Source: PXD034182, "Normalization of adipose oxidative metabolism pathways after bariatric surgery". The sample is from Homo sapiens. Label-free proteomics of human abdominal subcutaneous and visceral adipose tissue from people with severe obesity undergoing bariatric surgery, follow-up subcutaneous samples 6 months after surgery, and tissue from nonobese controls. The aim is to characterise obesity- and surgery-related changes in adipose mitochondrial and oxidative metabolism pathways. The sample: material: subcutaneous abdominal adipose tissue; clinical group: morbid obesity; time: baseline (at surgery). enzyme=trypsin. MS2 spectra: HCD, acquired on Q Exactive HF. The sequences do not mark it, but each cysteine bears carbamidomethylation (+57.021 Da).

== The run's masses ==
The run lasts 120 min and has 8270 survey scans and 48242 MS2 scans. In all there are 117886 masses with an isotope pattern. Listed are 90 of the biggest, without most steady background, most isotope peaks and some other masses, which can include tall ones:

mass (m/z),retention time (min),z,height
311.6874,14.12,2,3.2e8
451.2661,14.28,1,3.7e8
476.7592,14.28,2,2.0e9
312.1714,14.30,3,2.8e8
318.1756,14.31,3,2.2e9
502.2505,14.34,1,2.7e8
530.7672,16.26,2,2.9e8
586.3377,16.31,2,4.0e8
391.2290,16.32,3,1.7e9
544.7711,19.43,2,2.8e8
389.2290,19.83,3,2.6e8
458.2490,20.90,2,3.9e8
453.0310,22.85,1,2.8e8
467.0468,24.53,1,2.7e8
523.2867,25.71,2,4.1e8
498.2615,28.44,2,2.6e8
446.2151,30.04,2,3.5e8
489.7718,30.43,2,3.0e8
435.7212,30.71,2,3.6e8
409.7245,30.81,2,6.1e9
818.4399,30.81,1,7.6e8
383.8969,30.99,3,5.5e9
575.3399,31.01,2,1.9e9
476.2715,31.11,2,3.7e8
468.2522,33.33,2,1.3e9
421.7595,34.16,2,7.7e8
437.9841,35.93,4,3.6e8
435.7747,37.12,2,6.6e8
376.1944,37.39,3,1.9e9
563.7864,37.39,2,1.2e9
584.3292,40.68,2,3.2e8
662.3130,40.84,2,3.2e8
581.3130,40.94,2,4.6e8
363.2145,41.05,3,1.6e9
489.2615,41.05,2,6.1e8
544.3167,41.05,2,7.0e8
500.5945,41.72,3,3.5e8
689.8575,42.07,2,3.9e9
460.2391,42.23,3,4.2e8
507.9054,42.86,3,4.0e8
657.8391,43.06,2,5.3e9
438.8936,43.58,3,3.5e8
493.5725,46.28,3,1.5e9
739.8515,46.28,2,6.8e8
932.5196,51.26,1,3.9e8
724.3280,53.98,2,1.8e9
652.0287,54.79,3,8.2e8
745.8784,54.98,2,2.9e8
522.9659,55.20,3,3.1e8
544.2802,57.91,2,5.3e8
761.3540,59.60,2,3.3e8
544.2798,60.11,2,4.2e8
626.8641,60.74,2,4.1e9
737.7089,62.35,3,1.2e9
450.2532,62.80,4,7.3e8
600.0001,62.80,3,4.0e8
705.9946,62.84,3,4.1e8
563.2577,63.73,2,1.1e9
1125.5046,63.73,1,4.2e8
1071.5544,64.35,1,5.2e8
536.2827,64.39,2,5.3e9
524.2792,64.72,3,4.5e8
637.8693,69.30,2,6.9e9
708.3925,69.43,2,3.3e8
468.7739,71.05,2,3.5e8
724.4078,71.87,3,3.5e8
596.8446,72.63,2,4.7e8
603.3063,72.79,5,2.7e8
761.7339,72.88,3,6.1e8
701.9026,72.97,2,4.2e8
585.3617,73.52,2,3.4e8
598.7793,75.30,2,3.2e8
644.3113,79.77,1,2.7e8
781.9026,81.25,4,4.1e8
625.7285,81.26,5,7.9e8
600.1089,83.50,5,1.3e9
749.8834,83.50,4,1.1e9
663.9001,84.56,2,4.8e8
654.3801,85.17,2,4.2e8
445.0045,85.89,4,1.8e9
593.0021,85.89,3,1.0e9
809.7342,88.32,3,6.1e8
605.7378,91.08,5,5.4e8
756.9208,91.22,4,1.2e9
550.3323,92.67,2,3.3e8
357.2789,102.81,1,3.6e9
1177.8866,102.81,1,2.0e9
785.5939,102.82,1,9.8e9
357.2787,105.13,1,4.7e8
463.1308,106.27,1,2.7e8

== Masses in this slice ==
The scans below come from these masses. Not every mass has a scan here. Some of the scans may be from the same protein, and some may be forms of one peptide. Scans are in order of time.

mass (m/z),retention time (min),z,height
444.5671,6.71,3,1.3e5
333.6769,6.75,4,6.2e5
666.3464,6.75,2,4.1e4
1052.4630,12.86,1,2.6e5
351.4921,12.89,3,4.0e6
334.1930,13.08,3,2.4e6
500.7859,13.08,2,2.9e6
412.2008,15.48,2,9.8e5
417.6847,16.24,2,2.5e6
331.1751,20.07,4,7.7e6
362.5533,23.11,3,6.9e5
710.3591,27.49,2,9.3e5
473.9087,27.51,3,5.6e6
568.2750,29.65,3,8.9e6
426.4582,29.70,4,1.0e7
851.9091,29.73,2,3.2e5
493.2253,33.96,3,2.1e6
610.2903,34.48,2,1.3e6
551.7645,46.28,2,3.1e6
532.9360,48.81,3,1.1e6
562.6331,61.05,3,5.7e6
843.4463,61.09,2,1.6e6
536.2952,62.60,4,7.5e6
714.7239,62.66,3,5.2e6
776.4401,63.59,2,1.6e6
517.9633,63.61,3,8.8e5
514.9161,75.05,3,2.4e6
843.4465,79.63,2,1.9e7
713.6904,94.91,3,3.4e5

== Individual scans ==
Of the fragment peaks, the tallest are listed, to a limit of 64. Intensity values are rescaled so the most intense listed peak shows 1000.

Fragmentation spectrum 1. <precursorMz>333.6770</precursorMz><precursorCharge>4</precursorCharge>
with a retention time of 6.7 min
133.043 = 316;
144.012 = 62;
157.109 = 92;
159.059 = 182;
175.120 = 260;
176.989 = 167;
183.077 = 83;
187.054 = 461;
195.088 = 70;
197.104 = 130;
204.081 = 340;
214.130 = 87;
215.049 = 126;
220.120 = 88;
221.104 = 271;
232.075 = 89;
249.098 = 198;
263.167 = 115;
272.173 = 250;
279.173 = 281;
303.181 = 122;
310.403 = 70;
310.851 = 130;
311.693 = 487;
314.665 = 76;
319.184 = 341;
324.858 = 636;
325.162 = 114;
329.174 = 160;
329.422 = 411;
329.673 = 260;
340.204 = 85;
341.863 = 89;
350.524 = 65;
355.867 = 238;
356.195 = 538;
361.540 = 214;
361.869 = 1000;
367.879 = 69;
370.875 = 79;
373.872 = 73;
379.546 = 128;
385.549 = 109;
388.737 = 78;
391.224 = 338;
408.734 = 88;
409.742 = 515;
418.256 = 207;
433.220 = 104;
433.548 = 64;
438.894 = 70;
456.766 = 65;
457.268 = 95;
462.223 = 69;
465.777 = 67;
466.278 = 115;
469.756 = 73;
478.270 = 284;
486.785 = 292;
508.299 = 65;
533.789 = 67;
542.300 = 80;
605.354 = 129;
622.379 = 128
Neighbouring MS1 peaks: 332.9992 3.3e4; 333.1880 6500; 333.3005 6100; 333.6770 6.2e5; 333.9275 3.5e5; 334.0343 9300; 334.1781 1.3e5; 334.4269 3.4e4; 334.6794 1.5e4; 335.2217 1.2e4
ID: CAQHGRPPRPR - confident
Annotated peaks: y(1) 175.12, y(2) 272.17, y(4) 2+ 263.17, y(5) 622.38, y(5) 2+ 311.69, y(7) 2+ 418.26, y(7) 3+ 279.17, y(8) 2+ 486.79, y(8) 3+ 324.86, y(10) 3+ 391.22, b(2) 232.08, b(4) 2+ 249.10, y(1)-H2O 157.11, y(4)-NH3 508.30, y(5)-NH3 605.35, y(5)-NH3 2+ 303.18, y(7)-NH3 2+ 409.74, y(8)-NH3 2+ 478.27, y(9)-NH3 2+ 542.30, a(1) 133.04, a(2) 204.08, precursor-H2O 4+ 329.17, precursor-NH3 4+ 329.42, int HG 195.09, int GR 214.13, precursor-NH3 4+ isotope 329.67

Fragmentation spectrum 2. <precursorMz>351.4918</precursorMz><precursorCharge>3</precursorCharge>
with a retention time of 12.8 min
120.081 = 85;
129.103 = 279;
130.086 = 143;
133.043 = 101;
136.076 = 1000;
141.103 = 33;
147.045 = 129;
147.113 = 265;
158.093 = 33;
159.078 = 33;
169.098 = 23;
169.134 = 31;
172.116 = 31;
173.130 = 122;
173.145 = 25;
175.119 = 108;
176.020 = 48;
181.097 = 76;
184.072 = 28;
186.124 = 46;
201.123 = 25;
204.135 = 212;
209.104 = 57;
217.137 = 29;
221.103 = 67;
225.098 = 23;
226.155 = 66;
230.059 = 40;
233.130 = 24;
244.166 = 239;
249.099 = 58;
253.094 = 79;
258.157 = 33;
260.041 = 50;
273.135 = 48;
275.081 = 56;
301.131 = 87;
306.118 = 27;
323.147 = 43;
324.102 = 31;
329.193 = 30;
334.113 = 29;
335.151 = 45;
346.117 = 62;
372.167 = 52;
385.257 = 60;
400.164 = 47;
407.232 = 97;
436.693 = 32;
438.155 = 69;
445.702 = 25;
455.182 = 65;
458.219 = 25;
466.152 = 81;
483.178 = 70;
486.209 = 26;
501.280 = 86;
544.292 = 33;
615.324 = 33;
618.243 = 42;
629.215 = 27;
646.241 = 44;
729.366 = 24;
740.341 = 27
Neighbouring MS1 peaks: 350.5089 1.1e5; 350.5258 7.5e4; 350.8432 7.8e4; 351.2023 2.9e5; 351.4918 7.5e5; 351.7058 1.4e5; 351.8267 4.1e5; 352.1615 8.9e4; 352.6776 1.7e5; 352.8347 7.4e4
ID: YCNAHYPK - confident
Annotated peaks: y(1) 147.11, y(2) 244.17, y(3) 407.23, y(4) 544.29, y(5) 615.32, y(6) 729.37, b(2) 324.10, b(5) 646.24, y(1)-H2O 129.10, y(1)-NH3 130.09, y(2)-H2O 226.16, y(7)-NH3 2+ 436.69, b(5)-NH3 629.22, a(5) 618.24, int NAH 323.15, int CNA 346.12, int AHY 372.17, int CNAH 483.18, int NAHY 486.21, imm. C(cam) 133.04, imm. Y 136.08

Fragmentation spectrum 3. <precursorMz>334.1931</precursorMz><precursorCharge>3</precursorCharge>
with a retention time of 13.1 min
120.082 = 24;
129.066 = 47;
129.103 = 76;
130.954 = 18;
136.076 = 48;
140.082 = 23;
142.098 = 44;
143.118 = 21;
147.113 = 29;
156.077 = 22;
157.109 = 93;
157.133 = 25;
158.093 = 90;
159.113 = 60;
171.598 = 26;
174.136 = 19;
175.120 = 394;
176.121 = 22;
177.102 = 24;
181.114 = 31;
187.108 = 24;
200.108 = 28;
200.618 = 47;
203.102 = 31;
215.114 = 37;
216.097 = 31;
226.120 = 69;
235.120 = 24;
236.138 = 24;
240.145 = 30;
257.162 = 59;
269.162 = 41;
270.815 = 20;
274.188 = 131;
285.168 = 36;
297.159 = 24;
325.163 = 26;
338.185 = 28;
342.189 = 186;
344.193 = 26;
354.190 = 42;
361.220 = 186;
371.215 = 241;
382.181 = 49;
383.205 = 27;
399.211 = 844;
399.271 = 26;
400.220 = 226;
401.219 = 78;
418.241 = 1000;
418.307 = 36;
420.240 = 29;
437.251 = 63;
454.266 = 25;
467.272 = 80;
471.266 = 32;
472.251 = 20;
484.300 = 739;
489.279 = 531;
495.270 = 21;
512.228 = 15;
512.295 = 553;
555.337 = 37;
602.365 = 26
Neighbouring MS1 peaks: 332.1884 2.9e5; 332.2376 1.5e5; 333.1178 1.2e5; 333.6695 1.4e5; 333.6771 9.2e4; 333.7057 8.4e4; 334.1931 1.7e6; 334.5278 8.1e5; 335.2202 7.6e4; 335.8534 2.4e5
ID: RQGGLAGSVR - confident
Annotated peaks: y(1) 175.12, y(2) 274.19, y(3) 361.22, y(3) 2+ 181.11, y(4) 418.24, y(5) 489.28, y(6) 602.37, b(2) 285.17, b(3) 342.19, b(3) 2+ 171.60, b(4) 399.21, b(4) 2+ 200.11, b(5) 512.30, y(1)-H2O 157.11, y(1)-NH3 158.09, y(2)-NH3 257.16, y(3)-NH3 344.19, y(4)-NH3 401.22, y(4)-H2O 2+ 200.62, y(5)-H2O 471.27, y(5)-NH3 472.25, y(5)-H2O 2+ 236.14, b(3)-NH3 325.16, b(4)-NH3 382.18, b(5)-NH3 495.27, a(4) 371.22, a(5) 484.30, int AG 129.07, int SV-CO 159.11, int SV 187.11, int AGS 216.10, y(1) isotope 176.12

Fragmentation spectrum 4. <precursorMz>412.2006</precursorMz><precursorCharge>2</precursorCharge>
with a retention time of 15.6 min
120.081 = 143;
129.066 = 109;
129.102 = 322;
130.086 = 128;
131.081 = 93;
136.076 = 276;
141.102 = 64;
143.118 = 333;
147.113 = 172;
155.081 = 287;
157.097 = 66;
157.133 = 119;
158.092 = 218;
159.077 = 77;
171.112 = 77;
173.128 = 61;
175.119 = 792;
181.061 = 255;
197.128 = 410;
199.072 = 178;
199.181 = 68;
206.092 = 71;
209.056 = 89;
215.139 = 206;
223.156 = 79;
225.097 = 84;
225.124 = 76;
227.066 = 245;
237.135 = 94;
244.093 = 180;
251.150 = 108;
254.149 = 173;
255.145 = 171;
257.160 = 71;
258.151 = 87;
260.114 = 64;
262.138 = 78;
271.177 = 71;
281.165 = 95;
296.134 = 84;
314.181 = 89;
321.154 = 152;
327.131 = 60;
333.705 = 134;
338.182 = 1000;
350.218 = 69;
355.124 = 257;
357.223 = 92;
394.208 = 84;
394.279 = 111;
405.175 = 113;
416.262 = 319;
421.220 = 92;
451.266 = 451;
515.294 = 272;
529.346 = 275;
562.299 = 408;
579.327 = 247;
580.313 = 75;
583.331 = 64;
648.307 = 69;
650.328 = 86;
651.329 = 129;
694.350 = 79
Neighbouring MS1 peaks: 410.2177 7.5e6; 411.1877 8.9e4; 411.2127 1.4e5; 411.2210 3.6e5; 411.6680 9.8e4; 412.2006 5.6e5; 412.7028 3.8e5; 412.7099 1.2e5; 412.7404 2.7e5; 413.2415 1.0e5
ID: EDAGIYR - fairly confident
Annotated peaks: y(1) 175.12, y(2) 338.18, y(3) 451.27, y(5) 579.33, y(6) 694.35, y(1)-NH3 158.09, y(2)-NH3 321.15, y(5)-NH3 562.30, b(2)-H2O 227.07, b(4)-H2O 355.12, int DAG 244.09, imm. Y 136.08

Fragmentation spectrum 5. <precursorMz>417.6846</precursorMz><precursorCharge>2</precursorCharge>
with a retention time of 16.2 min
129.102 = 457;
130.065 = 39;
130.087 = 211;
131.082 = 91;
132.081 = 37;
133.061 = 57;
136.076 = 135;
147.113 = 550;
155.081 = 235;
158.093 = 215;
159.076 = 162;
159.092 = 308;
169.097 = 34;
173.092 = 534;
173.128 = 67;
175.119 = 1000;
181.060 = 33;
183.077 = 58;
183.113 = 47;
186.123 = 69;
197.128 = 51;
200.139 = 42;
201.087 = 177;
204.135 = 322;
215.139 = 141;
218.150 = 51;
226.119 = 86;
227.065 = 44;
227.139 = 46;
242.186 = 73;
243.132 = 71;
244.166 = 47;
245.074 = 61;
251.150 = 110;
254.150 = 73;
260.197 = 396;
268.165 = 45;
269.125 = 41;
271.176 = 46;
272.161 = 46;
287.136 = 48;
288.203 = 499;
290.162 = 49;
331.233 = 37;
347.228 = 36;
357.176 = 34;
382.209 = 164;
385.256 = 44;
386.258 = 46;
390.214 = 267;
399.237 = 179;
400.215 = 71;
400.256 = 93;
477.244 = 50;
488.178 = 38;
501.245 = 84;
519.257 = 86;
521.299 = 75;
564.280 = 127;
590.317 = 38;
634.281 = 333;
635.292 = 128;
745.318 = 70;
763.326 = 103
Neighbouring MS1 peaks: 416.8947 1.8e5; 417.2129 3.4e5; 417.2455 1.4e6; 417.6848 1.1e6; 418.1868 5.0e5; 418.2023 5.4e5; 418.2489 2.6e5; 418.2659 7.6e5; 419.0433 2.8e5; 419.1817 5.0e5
ID: AEDEWGK - confident
Annotated peaks: y(1) 147.11, y(2) 204.14, y(3) 390.21, y(4) 519.26, y(5) 634.28, y(6) 763.33, b(2) 201.09, y(1)-H2O 129.10, y(1)-NH3 130.09, y(2)-H2O 186.12, y(4)-H2O 501.25, y(6)-H2O 745.32, b(2)-H2O 183.08, a(2) 173.09, int DEWG 488.18, imm. W 159.09

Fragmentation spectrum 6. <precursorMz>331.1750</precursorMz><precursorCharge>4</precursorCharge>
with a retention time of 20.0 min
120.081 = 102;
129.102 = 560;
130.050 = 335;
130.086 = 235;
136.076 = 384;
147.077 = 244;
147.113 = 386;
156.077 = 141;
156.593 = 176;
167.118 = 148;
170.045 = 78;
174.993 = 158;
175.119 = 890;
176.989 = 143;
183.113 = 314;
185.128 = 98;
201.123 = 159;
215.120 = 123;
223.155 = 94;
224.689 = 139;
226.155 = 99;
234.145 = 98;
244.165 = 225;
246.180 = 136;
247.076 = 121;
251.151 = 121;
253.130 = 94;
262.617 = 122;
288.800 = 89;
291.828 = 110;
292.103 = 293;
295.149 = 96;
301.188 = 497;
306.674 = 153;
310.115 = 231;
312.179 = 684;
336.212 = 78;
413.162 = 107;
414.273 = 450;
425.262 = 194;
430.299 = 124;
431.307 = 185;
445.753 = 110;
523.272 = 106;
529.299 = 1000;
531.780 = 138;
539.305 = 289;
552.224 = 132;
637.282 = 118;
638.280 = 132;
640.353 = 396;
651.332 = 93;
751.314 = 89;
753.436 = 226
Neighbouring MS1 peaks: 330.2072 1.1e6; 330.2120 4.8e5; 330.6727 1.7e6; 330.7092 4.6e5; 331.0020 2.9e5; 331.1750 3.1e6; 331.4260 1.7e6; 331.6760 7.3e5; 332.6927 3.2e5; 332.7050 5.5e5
ID: KMGDHLTNLHR - confident
Annotated peaks: y(1) 175.12, y(2) 312.18, y(2) 2+ 156.59, y(3) 425.26, y(4) 539.31, y(5) 640.35, y(6) 753.44, y(7) 2+ 445.75, y(9) 2+ 531.78, y(2)-NH3 295.15, b(5)-NH3 552.22, int GDH 310.12

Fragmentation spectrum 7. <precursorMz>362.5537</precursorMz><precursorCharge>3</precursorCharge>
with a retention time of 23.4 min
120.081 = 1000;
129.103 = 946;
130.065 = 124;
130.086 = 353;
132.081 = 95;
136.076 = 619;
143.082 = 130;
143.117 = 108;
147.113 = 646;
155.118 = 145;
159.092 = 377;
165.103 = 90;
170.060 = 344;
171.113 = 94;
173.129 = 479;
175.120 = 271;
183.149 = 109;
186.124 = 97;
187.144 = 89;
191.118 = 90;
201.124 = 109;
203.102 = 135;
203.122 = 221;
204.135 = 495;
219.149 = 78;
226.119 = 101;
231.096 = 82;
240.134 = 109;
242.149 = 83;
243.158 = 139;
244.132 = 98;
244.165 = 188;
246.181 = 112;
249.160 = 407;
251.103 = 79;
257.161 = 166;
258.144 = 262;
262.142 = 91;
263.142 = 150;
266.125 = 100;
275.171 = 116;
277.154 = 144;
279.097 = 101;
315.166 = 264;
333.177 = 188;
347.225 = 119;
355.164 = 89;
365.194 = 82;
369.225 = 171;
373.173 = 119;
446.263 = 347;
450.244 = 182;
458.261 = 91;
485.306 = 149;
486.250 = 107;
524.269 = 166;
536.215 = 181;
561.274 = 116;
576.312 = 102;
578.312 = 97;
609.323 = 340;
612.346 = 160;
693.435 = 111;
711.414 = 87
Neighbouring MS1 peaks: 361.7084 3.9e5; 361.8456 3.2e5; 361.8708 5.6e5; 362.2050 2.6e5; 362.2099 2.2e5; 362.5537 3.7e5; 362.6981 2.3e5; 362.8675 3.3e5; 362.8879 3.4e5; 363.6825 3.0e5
ID: PPPTPVKPPR - tentative; else GIDRLRLDK - doubtful
More than one peptide fits the precursor and some of the fragments.
Annotated peaks, taking the likeliest candidate: y(1) 175.12, y(3) 369.23, y(6) 2+ 347.23

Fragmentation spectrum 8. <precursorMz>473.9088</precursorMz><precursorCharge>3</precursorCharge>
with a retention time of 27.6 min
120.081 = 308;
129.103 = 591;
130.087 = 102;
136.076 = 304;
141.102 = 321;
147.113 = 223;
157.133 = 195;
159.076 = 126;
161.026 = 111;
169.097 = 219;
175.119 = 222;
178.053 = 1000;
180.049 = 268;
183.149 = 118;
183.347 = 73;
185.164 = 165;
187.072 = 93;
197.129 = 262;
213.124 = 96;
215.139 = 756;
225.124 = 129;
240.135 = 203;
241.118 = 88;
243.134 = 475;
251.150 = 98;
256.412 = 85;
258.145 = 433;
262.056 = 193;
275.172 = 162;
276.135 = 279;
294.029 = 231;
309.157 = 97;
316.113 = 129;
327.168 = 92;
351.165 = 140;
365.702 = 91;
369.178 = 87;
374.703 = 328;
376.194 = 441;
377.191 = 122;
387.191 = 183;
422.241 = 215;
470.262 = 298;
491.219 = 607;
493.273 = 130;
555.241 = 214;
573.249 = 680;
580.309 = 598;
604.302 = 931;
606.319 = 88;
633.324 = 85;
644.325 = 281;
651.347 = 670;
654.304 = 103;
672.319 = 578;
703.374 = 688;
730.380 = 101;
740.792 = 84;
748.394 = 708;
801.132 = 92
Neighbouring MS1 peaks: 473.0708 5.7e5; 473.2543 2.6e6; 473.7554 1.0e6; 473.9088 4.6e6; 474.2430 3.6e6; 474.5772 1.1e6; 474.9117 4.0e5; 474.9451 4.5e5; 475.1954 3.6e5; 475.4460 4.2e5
ID: KEEGEVPASAFQK - confident
Annotated peaks: y(1) 147.11, y(2) 275.17, y(3) 422.24, y(4) 493.27, y(5) 580.31, y(6) 651.35, y(7) 748.39, y(7) 2+ 374.70, b(2) 258.15, b(3) 387.19, b(5) 573.25, b(6) 672.32, y(1)-H2O 129.10, y(1)-NH3 130.09, y(7)-H2O 2+ 365.70, b(2)-H2O 240.14, b(2)-NH3 241.12, b(3)-H2O 369.18, b(5)-H2O 555.24, b(6)-H2O 654.30, a(6) 644.33, int EEG 316.11, int PASA 327.17, imm. F 120.08

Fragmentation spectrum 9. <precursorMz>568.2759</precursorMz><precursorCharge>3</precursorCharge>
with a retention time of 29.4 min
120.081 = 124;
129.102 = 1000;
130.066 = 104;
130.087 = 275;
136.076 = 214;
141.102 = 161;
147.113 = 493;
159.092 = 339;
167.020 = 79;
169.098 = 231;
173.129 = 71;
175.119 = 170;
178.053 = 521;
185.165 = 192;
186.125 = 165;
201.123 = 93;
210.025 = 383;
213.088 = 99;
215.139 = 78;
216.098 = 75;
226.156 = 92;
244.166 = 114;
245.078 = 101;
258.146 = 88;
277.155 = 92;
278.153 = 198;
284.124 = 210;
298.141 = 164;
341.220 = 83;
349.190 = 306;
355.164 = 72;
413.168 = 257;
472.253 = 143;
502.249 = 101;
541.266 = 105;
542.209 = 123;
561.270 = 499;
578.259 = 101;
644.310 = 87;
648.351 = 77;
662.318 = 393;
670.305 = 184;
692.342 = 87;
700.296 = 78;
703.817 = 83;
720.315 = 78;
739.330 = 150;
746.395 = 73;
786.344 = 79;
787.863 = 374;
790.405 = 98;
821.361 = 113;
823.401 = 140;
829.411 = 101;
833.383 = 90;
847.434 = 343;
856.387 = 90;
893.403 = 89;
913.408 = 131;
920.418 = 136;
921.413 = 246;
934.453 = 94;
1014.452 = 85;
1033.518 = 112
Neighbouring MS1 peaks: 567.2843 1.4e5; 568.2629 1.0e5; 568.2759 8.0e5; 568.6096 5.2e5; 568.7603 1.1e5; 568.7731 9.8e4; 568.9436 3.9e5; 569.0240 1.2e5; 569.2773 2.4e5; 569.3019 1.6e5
ID: KPAEDEWGKTPDAMK - confident
Annotated peaks: y(1) 147.11, y(2) 278.15, y(3) 349.19, y(5) 561.27, y(6) 662.32, y(7) 790.41, y(8) 847.43, y(9) 1033.52, y(12) 2+ 703.82, y(13) 2+ 739.33, y(14) 2+ 787.86, b(2) 226.16, b(5) 541.27, b(6) 670.31, b(7) 856.39, b(8) 913.41, y(1)-H2O 129.10, y(1)-NH3 130.09, y(6)-H2O 644.31, int PDA 284.12, int PAE 298.14, int PAED 413.17, int PAEDE 542.21, imm. W 159.09

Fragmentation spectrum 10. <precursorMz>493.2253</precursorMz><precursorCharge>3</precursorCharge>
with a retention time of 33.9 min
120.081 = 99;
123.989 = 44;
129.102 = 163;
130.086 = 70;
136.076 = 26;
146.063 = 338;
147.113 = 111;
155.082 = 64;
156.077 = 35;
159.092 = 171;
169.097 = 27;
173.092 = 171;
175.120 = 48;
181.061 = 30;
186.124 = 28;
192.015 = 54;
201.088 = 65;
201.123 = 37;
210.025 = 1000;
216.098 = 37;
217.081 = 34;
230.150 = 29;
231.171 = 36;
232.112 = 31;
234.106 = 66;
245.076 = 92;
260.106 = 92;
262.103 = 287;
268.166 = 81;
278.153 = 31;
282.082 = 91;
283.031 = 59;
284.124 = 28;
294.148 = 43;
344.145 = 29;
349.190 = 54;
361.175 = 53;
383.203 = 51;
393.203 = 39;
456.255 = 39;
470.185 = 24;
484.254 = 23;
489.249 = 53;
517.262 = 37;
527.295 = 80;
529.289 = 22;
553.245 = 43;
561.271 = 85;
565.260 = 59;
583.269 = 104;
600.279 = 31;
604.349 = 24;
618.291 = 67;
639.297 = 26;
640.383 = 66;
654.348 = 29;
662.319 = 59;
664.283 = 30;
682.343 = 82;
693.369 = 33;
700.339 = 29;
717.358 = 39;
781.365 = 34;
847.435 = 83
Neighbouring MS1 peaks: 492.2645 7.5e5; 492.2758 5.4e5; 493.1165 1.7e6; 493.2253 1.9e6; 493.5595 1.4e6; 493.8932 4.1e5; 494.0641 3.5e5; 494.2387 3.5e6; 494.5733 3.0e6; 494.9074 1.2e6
Compared with scan 9, this peptide measures about 225.15 Da lighter. Recurring here: that scan's y(1), y(2), y(3), y(5), y(6) and y(8).
ID: AEDEWGKTPDAMK - confident
Annotated peaks: y(1) 147.11, y(2) 278.15, y(3) 349.19, y(5) 561.27, y(6) 662.32, y(8) 847.44, y(9) 2+ 517.26, y(11) 2+ 639.30, b(2) 201.09, y(1)-H2O 129.10, y(1)-NH3 130.09, a(2) 173.09, imm. W 159.09

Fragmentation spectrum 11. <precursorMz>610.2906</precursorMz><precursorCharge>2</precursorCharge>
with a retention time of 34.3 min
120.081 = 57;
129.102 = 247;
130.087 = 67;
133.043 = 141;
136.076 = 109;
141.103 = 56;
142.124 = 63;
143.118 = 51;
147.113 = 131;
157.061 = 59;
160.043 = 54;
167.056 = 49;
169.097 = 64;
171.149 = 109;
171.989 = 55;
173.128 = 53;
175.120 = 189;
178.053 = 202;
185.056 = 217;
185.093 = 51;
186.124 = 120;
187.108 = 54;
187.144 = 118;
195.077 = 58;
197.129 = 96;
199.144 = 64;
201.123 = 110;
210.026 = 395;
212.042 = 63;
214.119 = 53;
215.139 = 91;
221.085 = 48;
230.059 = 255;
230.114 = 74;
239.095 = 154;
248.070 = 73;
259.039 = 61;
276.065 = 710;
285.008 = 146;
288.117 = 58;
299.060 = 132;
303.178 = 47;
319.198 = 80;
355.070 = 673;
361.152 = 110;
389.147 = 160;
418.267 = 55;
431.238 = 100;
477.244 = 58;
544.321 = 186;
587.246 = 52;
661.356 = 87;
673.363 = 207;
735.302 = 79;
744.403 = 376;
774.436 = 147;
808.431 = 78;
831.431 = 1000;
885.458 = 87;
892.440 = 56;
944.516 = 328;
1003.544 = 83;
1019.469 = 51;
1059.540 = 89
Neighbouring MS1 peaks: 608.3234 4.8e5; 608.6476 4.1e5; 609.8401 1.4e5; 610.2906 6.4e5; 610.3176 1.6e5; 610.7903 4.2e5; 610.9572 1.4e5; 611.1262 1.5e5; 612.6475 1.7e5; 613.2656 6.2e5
ID: CDISAEIQQR - confident
Annotated peaks: y(1) 175.12, y(2) 303.18, y(3) 431.24, y(4) 544.32, y(5) 673.36, y(6) 744.40, y(7) 831.43, y(8) 944.52, y(9) 1059.54, b(2) 276.07, b(3) 389.15, a(1) 133.04, a(2) 248.07, a(3) 361.15, int IS-CO 173.13, int IS 201.12, int SAE 288.12

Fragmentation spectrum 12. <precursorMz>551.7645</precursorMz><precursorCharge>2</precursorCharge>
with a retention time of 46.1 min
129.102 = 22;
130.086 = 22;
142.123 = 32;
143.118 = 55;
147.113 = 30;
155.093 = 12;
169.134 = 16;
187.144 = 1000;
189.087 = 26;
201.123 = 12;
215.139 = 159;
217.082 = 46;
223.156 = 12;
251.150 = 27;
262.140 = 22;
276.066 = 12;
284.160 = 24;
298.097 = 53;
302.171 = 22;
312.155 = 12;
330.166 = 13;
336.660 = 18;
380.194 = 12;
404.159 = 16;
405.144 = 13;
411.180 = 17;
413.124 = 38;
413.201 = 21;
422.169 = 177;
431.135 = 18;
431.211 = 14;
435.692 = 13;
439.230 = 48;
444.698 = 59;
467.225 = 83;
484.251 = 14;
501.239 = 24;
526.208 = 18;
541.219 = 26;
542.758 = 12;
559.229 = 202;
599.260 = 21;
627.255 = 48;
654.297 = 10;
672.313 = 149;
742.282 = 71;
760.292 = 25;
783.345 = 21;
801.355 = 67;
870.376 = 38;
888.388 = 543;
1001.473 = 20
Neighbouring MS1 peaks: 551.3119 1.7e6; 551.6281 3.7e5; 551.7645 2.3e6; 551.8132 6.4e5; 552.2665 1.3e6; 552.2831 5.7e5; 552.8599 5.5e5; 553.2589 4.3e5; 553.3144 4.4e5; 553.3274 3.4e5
ID: FYKIECDK - fairly confident
Annotated peaks: y(1) 147.11, y(2) 262.14, y(3) 422.17, b(3) 439.23, y(1)-H2O 129.10, y(1)-NH3 130.09, y(3)-H2O 404.16, y(3)-NH3 405.14, precursor-H2O 2+ 542.76

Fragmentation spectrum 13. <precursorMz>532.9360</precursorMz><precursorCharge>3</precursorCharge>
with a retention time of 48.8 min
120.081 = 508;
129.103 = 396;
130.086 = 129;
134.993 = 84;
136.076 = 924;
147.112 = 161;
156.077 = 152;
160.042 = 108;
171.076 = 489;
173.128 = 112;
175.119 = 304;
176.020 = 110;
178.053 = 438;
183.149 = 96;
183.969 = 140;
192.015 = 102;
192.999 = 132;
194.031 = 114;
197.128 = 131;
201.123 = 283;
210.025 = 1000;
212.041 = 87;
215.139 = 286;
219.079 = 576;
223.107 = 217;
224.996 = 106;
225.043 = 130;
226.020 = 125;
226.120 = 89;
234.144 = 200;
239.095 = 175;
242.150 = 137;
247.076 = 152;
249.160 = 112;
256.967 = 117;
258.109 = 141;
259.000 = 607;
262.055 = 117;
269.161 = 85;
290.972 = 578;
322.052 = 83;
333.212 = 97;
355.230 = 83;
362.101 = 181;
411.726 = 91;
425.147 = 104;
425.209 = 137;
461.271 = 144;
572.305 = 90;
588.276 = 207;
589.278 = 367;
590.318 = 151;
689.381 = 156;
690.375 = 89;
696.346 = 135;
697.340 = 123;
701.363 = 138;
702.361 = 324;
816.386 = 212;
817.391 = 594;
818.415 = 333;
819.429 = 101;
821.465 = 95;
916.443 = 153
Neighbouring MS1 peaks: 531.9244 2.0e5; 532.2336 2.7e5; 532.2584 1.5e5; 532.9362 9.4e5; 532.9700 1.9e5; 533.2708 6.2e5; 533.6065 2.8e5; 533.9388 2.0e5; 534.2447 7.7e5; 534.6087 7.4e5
ID: LQCTYIEVEQVSK - confident
Annotated peaks: y(1) 147.11, y(2) 234.14, y(3) 333.21, y(4) 461.27, y(5) 590.32, y(6) 689.38, b(2) 242.15, y(1)-H2O 129.10, y(1)-NH3 130.09, y(5)-H2O 572.31, imm. Y 136.08
Another precursor seems to contribute: DMDLYSYR, 2+, precursor 531.73. Ions: y(1) 175.12, b(2) 247.08, b(3) 362.10, y(4) 588.28, y(5) 701.36, y(6) 816.39

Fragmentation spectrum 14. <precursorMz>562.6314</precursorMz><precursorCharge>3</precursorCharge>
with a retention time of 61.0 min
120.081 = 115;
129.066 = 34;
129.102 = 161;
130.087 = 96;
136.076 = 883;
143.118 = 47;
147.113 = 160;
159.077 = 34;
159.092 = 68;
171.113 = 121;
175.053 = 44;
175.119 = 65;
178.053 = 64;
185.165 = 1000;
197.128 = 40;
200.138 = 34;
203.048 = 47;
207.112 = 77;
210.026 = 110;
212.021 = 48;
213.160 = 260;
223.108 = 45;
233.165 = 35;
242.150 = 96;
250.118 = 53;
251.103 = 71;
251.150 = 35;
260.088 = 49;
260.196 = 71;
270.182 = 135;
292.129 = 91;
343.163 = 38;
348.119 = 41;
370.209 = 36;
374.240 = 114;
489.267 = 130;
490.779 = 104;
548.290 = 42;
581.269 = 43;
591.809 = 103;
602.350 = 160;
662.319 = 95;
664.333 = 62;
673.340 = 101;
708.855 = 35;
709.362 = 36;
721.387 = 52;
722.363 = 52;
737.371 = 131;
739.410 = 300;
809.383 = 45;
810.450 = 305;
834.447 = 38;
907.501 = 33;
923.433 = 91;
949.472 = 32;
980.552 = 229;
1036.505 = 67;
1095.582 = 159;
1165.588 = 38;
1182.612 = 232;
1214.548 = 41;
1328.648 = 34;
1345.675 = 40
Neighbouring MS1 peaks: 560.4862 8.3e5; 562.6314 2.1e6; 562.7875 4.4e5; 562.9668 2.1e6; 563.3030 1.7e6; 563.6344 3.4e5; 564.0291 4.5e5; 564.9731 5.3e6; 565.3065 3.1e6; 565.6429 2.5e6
ID: LVGAHSPCYGRLEVK - fairly confident
Annotated peaks: y(1) 147.11, y(11) 1345.68, y(11) 2+ 673.34, y(12) 2+ 708.86, y(13) 2+ 737.37, b(2) 213.16, b(3) 270.18, y(1)-H2O 129.10, y(1)-NH3 130.09, y(11)-NH3 1328.65, y(11)-H2O 2+ 664.33, a(2) 185.17, int GA 129.07, imm. Y 136.08, y(12) 2+ isotope 709.36

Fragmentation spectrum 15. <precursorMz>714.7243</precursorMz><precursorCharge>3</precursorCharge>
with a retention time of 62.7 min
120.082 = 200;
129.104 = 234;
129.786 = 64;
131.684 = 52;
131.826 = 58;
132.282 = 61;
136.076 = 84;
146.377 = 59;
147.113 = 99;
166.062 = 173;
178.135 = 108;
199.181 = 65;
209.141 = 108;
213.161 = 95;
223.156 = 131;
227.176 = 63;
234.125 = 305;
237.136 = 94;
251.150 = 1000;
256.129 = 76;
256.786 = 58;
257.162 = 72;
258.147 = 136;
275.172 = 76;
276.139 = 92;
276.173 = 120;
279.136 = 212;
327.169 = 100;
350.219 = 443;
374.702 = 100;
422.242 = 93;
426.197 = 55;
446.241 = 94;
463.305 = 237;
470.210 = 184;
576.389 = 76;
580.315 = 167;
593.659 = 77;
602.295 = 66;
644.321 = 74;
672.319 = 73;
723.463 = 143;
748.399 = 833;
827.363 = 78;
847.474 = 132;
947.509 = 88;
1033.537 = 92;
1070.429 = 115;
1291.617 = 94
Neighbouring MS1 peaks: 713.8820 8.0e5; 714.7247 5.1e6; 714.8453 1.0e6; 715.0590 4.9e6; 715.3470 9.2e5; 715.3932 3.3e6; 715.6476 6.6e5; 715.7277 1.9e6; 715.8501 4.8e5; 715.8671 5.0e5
Relative to scan 8, this peptide measures about 722.45 Da heavier. Shared peaks include scan 8's y(1), y(2), y(3), y(5), y(7) and y(7) 2+.
ID: LHVLLFKEEGEVPASAFQK - confident
Annotated peaks: y(1) 147.11, y(2) 275.17, y(3) 422.24, y(5) 580.32, y(7) 748.40, y(7) 2+ 374.70, y(8) 847.47, y(10) 1033.54, y(12) 1291.62, b(2) 251.15, b(3) 350.22, b(4) 463.31, b(5) 576.39, b(6) 723.46, y(1)-H2O 129.10, y(2)-H2O 257.16, y(2)-NH3 258.15, a(2) 223.16, int LL-CO 199.18, int HV-CO 209.14, int VL 213.16, int LL 227.18, int HV 237.14, int PAS 256.13, int FK 276.17, int PASA 327.17, int PASAFQ 602.30, imm. F 120.08

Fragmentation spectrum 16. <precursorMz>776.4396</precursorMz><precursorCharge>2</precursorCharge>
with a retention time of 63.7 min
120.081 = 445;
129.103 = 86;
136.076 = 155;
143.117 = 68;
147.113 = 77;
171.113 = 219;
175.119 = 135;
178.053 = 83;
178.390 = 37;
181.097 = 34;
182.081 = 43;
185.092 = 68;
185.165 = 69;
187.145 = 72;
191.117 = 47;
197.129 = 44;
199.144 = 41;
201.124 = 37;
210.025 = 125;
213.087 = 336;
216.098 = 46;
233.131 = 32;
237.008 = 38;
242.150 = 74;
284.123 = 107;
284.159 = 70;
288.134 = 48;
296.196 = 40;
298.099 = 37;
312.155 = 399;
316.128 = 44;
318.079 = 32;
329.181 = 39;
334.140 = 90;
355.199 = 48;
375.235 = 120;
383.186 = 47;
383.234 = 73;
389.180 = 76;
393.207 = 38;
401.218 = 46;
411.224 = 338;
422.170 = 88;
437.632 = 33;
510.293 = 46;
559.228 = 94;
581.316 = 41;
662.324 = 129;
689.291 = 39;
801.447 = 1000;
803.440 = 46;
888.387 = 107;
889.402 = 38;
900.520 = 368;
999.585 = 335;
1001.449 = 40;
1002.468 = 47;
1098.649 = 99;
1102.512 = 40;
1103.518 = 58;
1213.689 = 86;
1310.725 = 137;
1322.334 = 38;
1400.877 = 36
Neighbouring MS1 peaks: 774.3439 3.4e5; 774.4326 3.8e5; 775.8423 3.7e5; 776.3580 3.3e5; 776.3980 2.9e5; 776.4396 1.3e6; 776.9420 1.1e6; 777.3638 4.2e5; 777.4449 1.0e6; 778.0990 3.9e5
ID: VAAPDVVVPTLDTVR - confident
Annotated peaks: y(1) 175.12, y(3) 375.24, y(7) 801.45, y(8) 900.52, y(9) 999.59, y(10) 1098.65, y(11) 1213.69, y(12) 1310.73, b(2) 171.11, b(3) 242.15, a(2) 143.12, int APD 284.12, int VVP 296.20, int PDV 312.16, int PDVV 411.22, int PDVVV 510.29

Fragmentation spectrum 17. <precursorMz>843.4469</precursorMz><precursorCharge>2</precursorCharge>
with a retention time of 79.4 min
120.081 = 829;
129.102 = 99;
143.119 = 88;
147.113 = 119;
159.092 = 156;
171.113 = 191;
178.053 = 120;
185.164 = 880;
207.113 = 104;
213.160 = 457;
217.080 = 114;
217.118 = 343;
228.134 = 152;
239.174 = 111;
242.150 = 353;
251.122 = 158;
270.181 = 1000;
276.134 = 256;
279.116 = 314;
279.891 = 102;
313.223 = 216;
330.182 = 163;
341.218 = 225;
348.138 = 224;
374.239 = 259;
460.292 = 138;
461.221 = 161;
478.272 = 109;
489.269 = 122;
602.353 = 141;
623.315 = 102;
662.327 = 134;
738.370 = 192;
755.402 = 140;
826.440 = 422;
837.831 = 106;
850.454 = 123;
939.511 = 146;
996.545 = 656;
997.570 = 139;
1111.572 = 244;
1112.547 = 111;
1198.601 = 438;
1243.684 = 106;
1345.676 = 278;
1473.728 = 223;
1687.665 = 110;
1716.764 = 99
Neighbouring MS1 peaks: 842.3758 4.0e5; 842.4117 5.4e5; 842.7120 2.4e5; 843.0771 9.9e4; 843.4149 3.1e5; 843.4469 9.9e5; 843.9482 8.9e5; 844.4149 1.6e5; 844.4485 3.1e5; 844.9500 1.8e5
The same neutral mass as scan 14, at another charge, but 18 min later. The peaks in common include that scan's b(2), b(3), y(1) and y(11).
ID: LVGAHSPCYGRLEVK - fairly confident
Annotated peaks: y(1) 147.11, y(11) 1345.68, y(13) 1473.73, b(2) 213.16, b(3) 270.18, b(4) 341.22, b(5) 478.27, y(1)-H2O 129.10, a(2) 185.16, a(4) 313.22, int VGA 228.13

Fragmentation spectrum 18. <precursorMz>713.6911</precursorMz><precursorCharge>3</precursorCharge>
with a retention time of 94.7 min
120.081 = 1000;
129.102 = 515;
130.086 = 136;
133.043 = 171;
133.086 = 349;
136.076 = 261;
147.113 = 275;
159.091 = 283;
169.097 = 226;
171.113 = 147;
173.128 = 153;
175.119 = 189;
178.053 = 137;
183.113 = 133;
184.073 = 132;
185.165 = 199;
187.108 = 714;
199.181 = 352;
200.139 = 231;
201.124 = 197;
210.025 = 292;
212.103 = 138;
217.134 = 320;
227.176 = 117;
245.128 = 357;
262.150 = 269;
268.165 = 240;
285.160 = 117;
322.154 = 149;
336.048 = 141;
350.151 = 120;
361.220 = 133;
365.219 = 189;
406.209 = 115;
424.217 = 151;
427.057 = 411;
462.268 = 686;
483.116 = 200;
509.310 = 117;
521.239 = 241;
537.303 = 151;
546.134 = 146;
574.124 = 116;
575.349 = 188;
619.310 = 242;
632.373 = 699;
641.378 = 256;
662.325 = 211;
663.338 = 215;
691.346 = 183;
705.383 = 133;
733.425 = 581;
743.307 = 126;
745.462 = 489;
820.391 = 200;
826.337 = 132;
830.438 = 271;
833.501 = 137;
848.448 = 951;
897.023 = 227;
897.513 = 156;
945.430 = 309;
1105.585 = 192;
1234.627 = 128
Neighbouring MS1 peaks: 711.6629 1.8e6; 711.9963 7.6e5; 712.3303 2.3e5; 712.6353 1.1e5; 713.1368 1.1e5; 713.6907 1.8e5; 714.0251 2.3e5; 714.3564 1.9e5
ID: DVPFFEGLEGSIDTGITVSR - confident
Annotated peaks: y(1) 175.12, y(2) 262.15, y(3) 361.22, y(4) 462.27, y(5) 575.35, y(6) 632.37, y(7) 733.43, y(8) 848.45, y(11) 1105.59, y(12) 1234.63, y(2)-NH3 245.13, y(8)-H2O 830.44, a(2) 187.11, int PFFE 521.24, int PFFEGL 691.35, imm. F 120.08

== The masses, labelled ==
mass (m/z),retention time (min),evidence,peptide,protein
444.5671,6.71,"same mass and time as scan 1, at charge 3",CAQHGRPPRPR,UBA1
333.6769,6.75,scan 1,CAQHGRPPRPR,UBA1
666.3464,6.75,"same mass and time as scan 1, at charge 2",CAQHGRPPRPR,UBA1
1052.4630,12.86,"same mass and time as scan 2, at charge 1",YCNAHYPK,LASP1 (or a close relative)
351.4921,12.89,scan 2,YCNAHYPK,LASP1 (or a close relative)
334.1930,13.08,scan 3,RQGGLAGSVR,CAVIN3
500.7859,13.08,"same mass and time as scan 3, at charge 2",RQGGLAGSVR,CAVIN3
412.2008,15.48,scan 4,EDAGIYR,NCAM2
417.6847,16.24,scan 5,AEDEWGK,FTL
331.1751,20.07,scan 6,KMGDHLTNLHR,FTL
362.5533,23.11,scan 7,PPPTPVKPPR (only a guess),"CAVIN3, if the peptide is right"
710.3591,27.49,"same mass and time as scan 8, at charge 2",KEEGEVPASAFQK,CAVIN3
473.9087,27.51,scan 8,KEEGEVPASAFQK,CAVIN3
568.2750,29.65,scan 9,KPAEDEWGKTPDAMK,FTL
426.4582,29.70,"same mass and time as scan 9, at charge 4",KPAEDEWGKTPDAMK,FTL
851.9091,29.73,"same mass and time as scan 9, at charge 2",KPAEDEWGKTPDAMK,FTL
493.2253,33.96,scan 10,AEDEWGKTPDAMK,FTL
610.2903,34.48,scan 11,CDISAEIQQR,PML
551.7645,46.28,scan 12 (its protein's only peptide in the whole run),FYKIECDK,ZNF214 (rests on one peptide)
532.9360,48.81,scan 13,LQCTYIEVEQVSK,SCRN2
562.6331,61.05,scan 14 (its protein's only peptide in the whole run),LVGAHSPCYGRLEVK,CD163L1 (rests on one peptide)
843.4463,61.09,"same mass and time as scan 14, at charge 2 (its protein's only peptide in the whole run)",LVGAHSPCYGRLEVK,CD163L1 (rests on one peptide)
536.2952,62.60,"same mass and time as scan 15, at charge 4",LHVLLFKEEGEVPASAFQK,CAVIN3
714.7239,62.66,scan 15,LHVLLFKEEGEVPASAFQK,CAVIN3
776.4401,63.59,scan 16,VAAPDVVVPTLDTVR,DYNC1H1
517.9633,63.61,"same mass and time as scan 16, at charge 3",VAAPDVVVPTLDTVR,DYNC1H1
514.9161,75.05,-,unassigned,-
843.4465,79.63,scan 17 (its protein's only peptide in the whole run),LVGAHSPCYGRLEVK,CD163L1 (rests on one peptide)
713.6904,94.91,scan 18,DVPFFEGLEGSIDTGITVSR,AKAP12

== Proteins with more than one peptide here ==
- Scans 3, 8 and 15: 3 peptides of Caveolae-associated protein 3 (CAVIN3, Q969G5). These scans cover residues 49-58 and 122-140 of its 261 residues. Scan 7 may belong here too.
- Scans 5, 6, 9 and 10: 4 peptides of Ferritin light chain (FTL, P02792). These scans cover residues 84-98 and 144-154 of its 175 residues.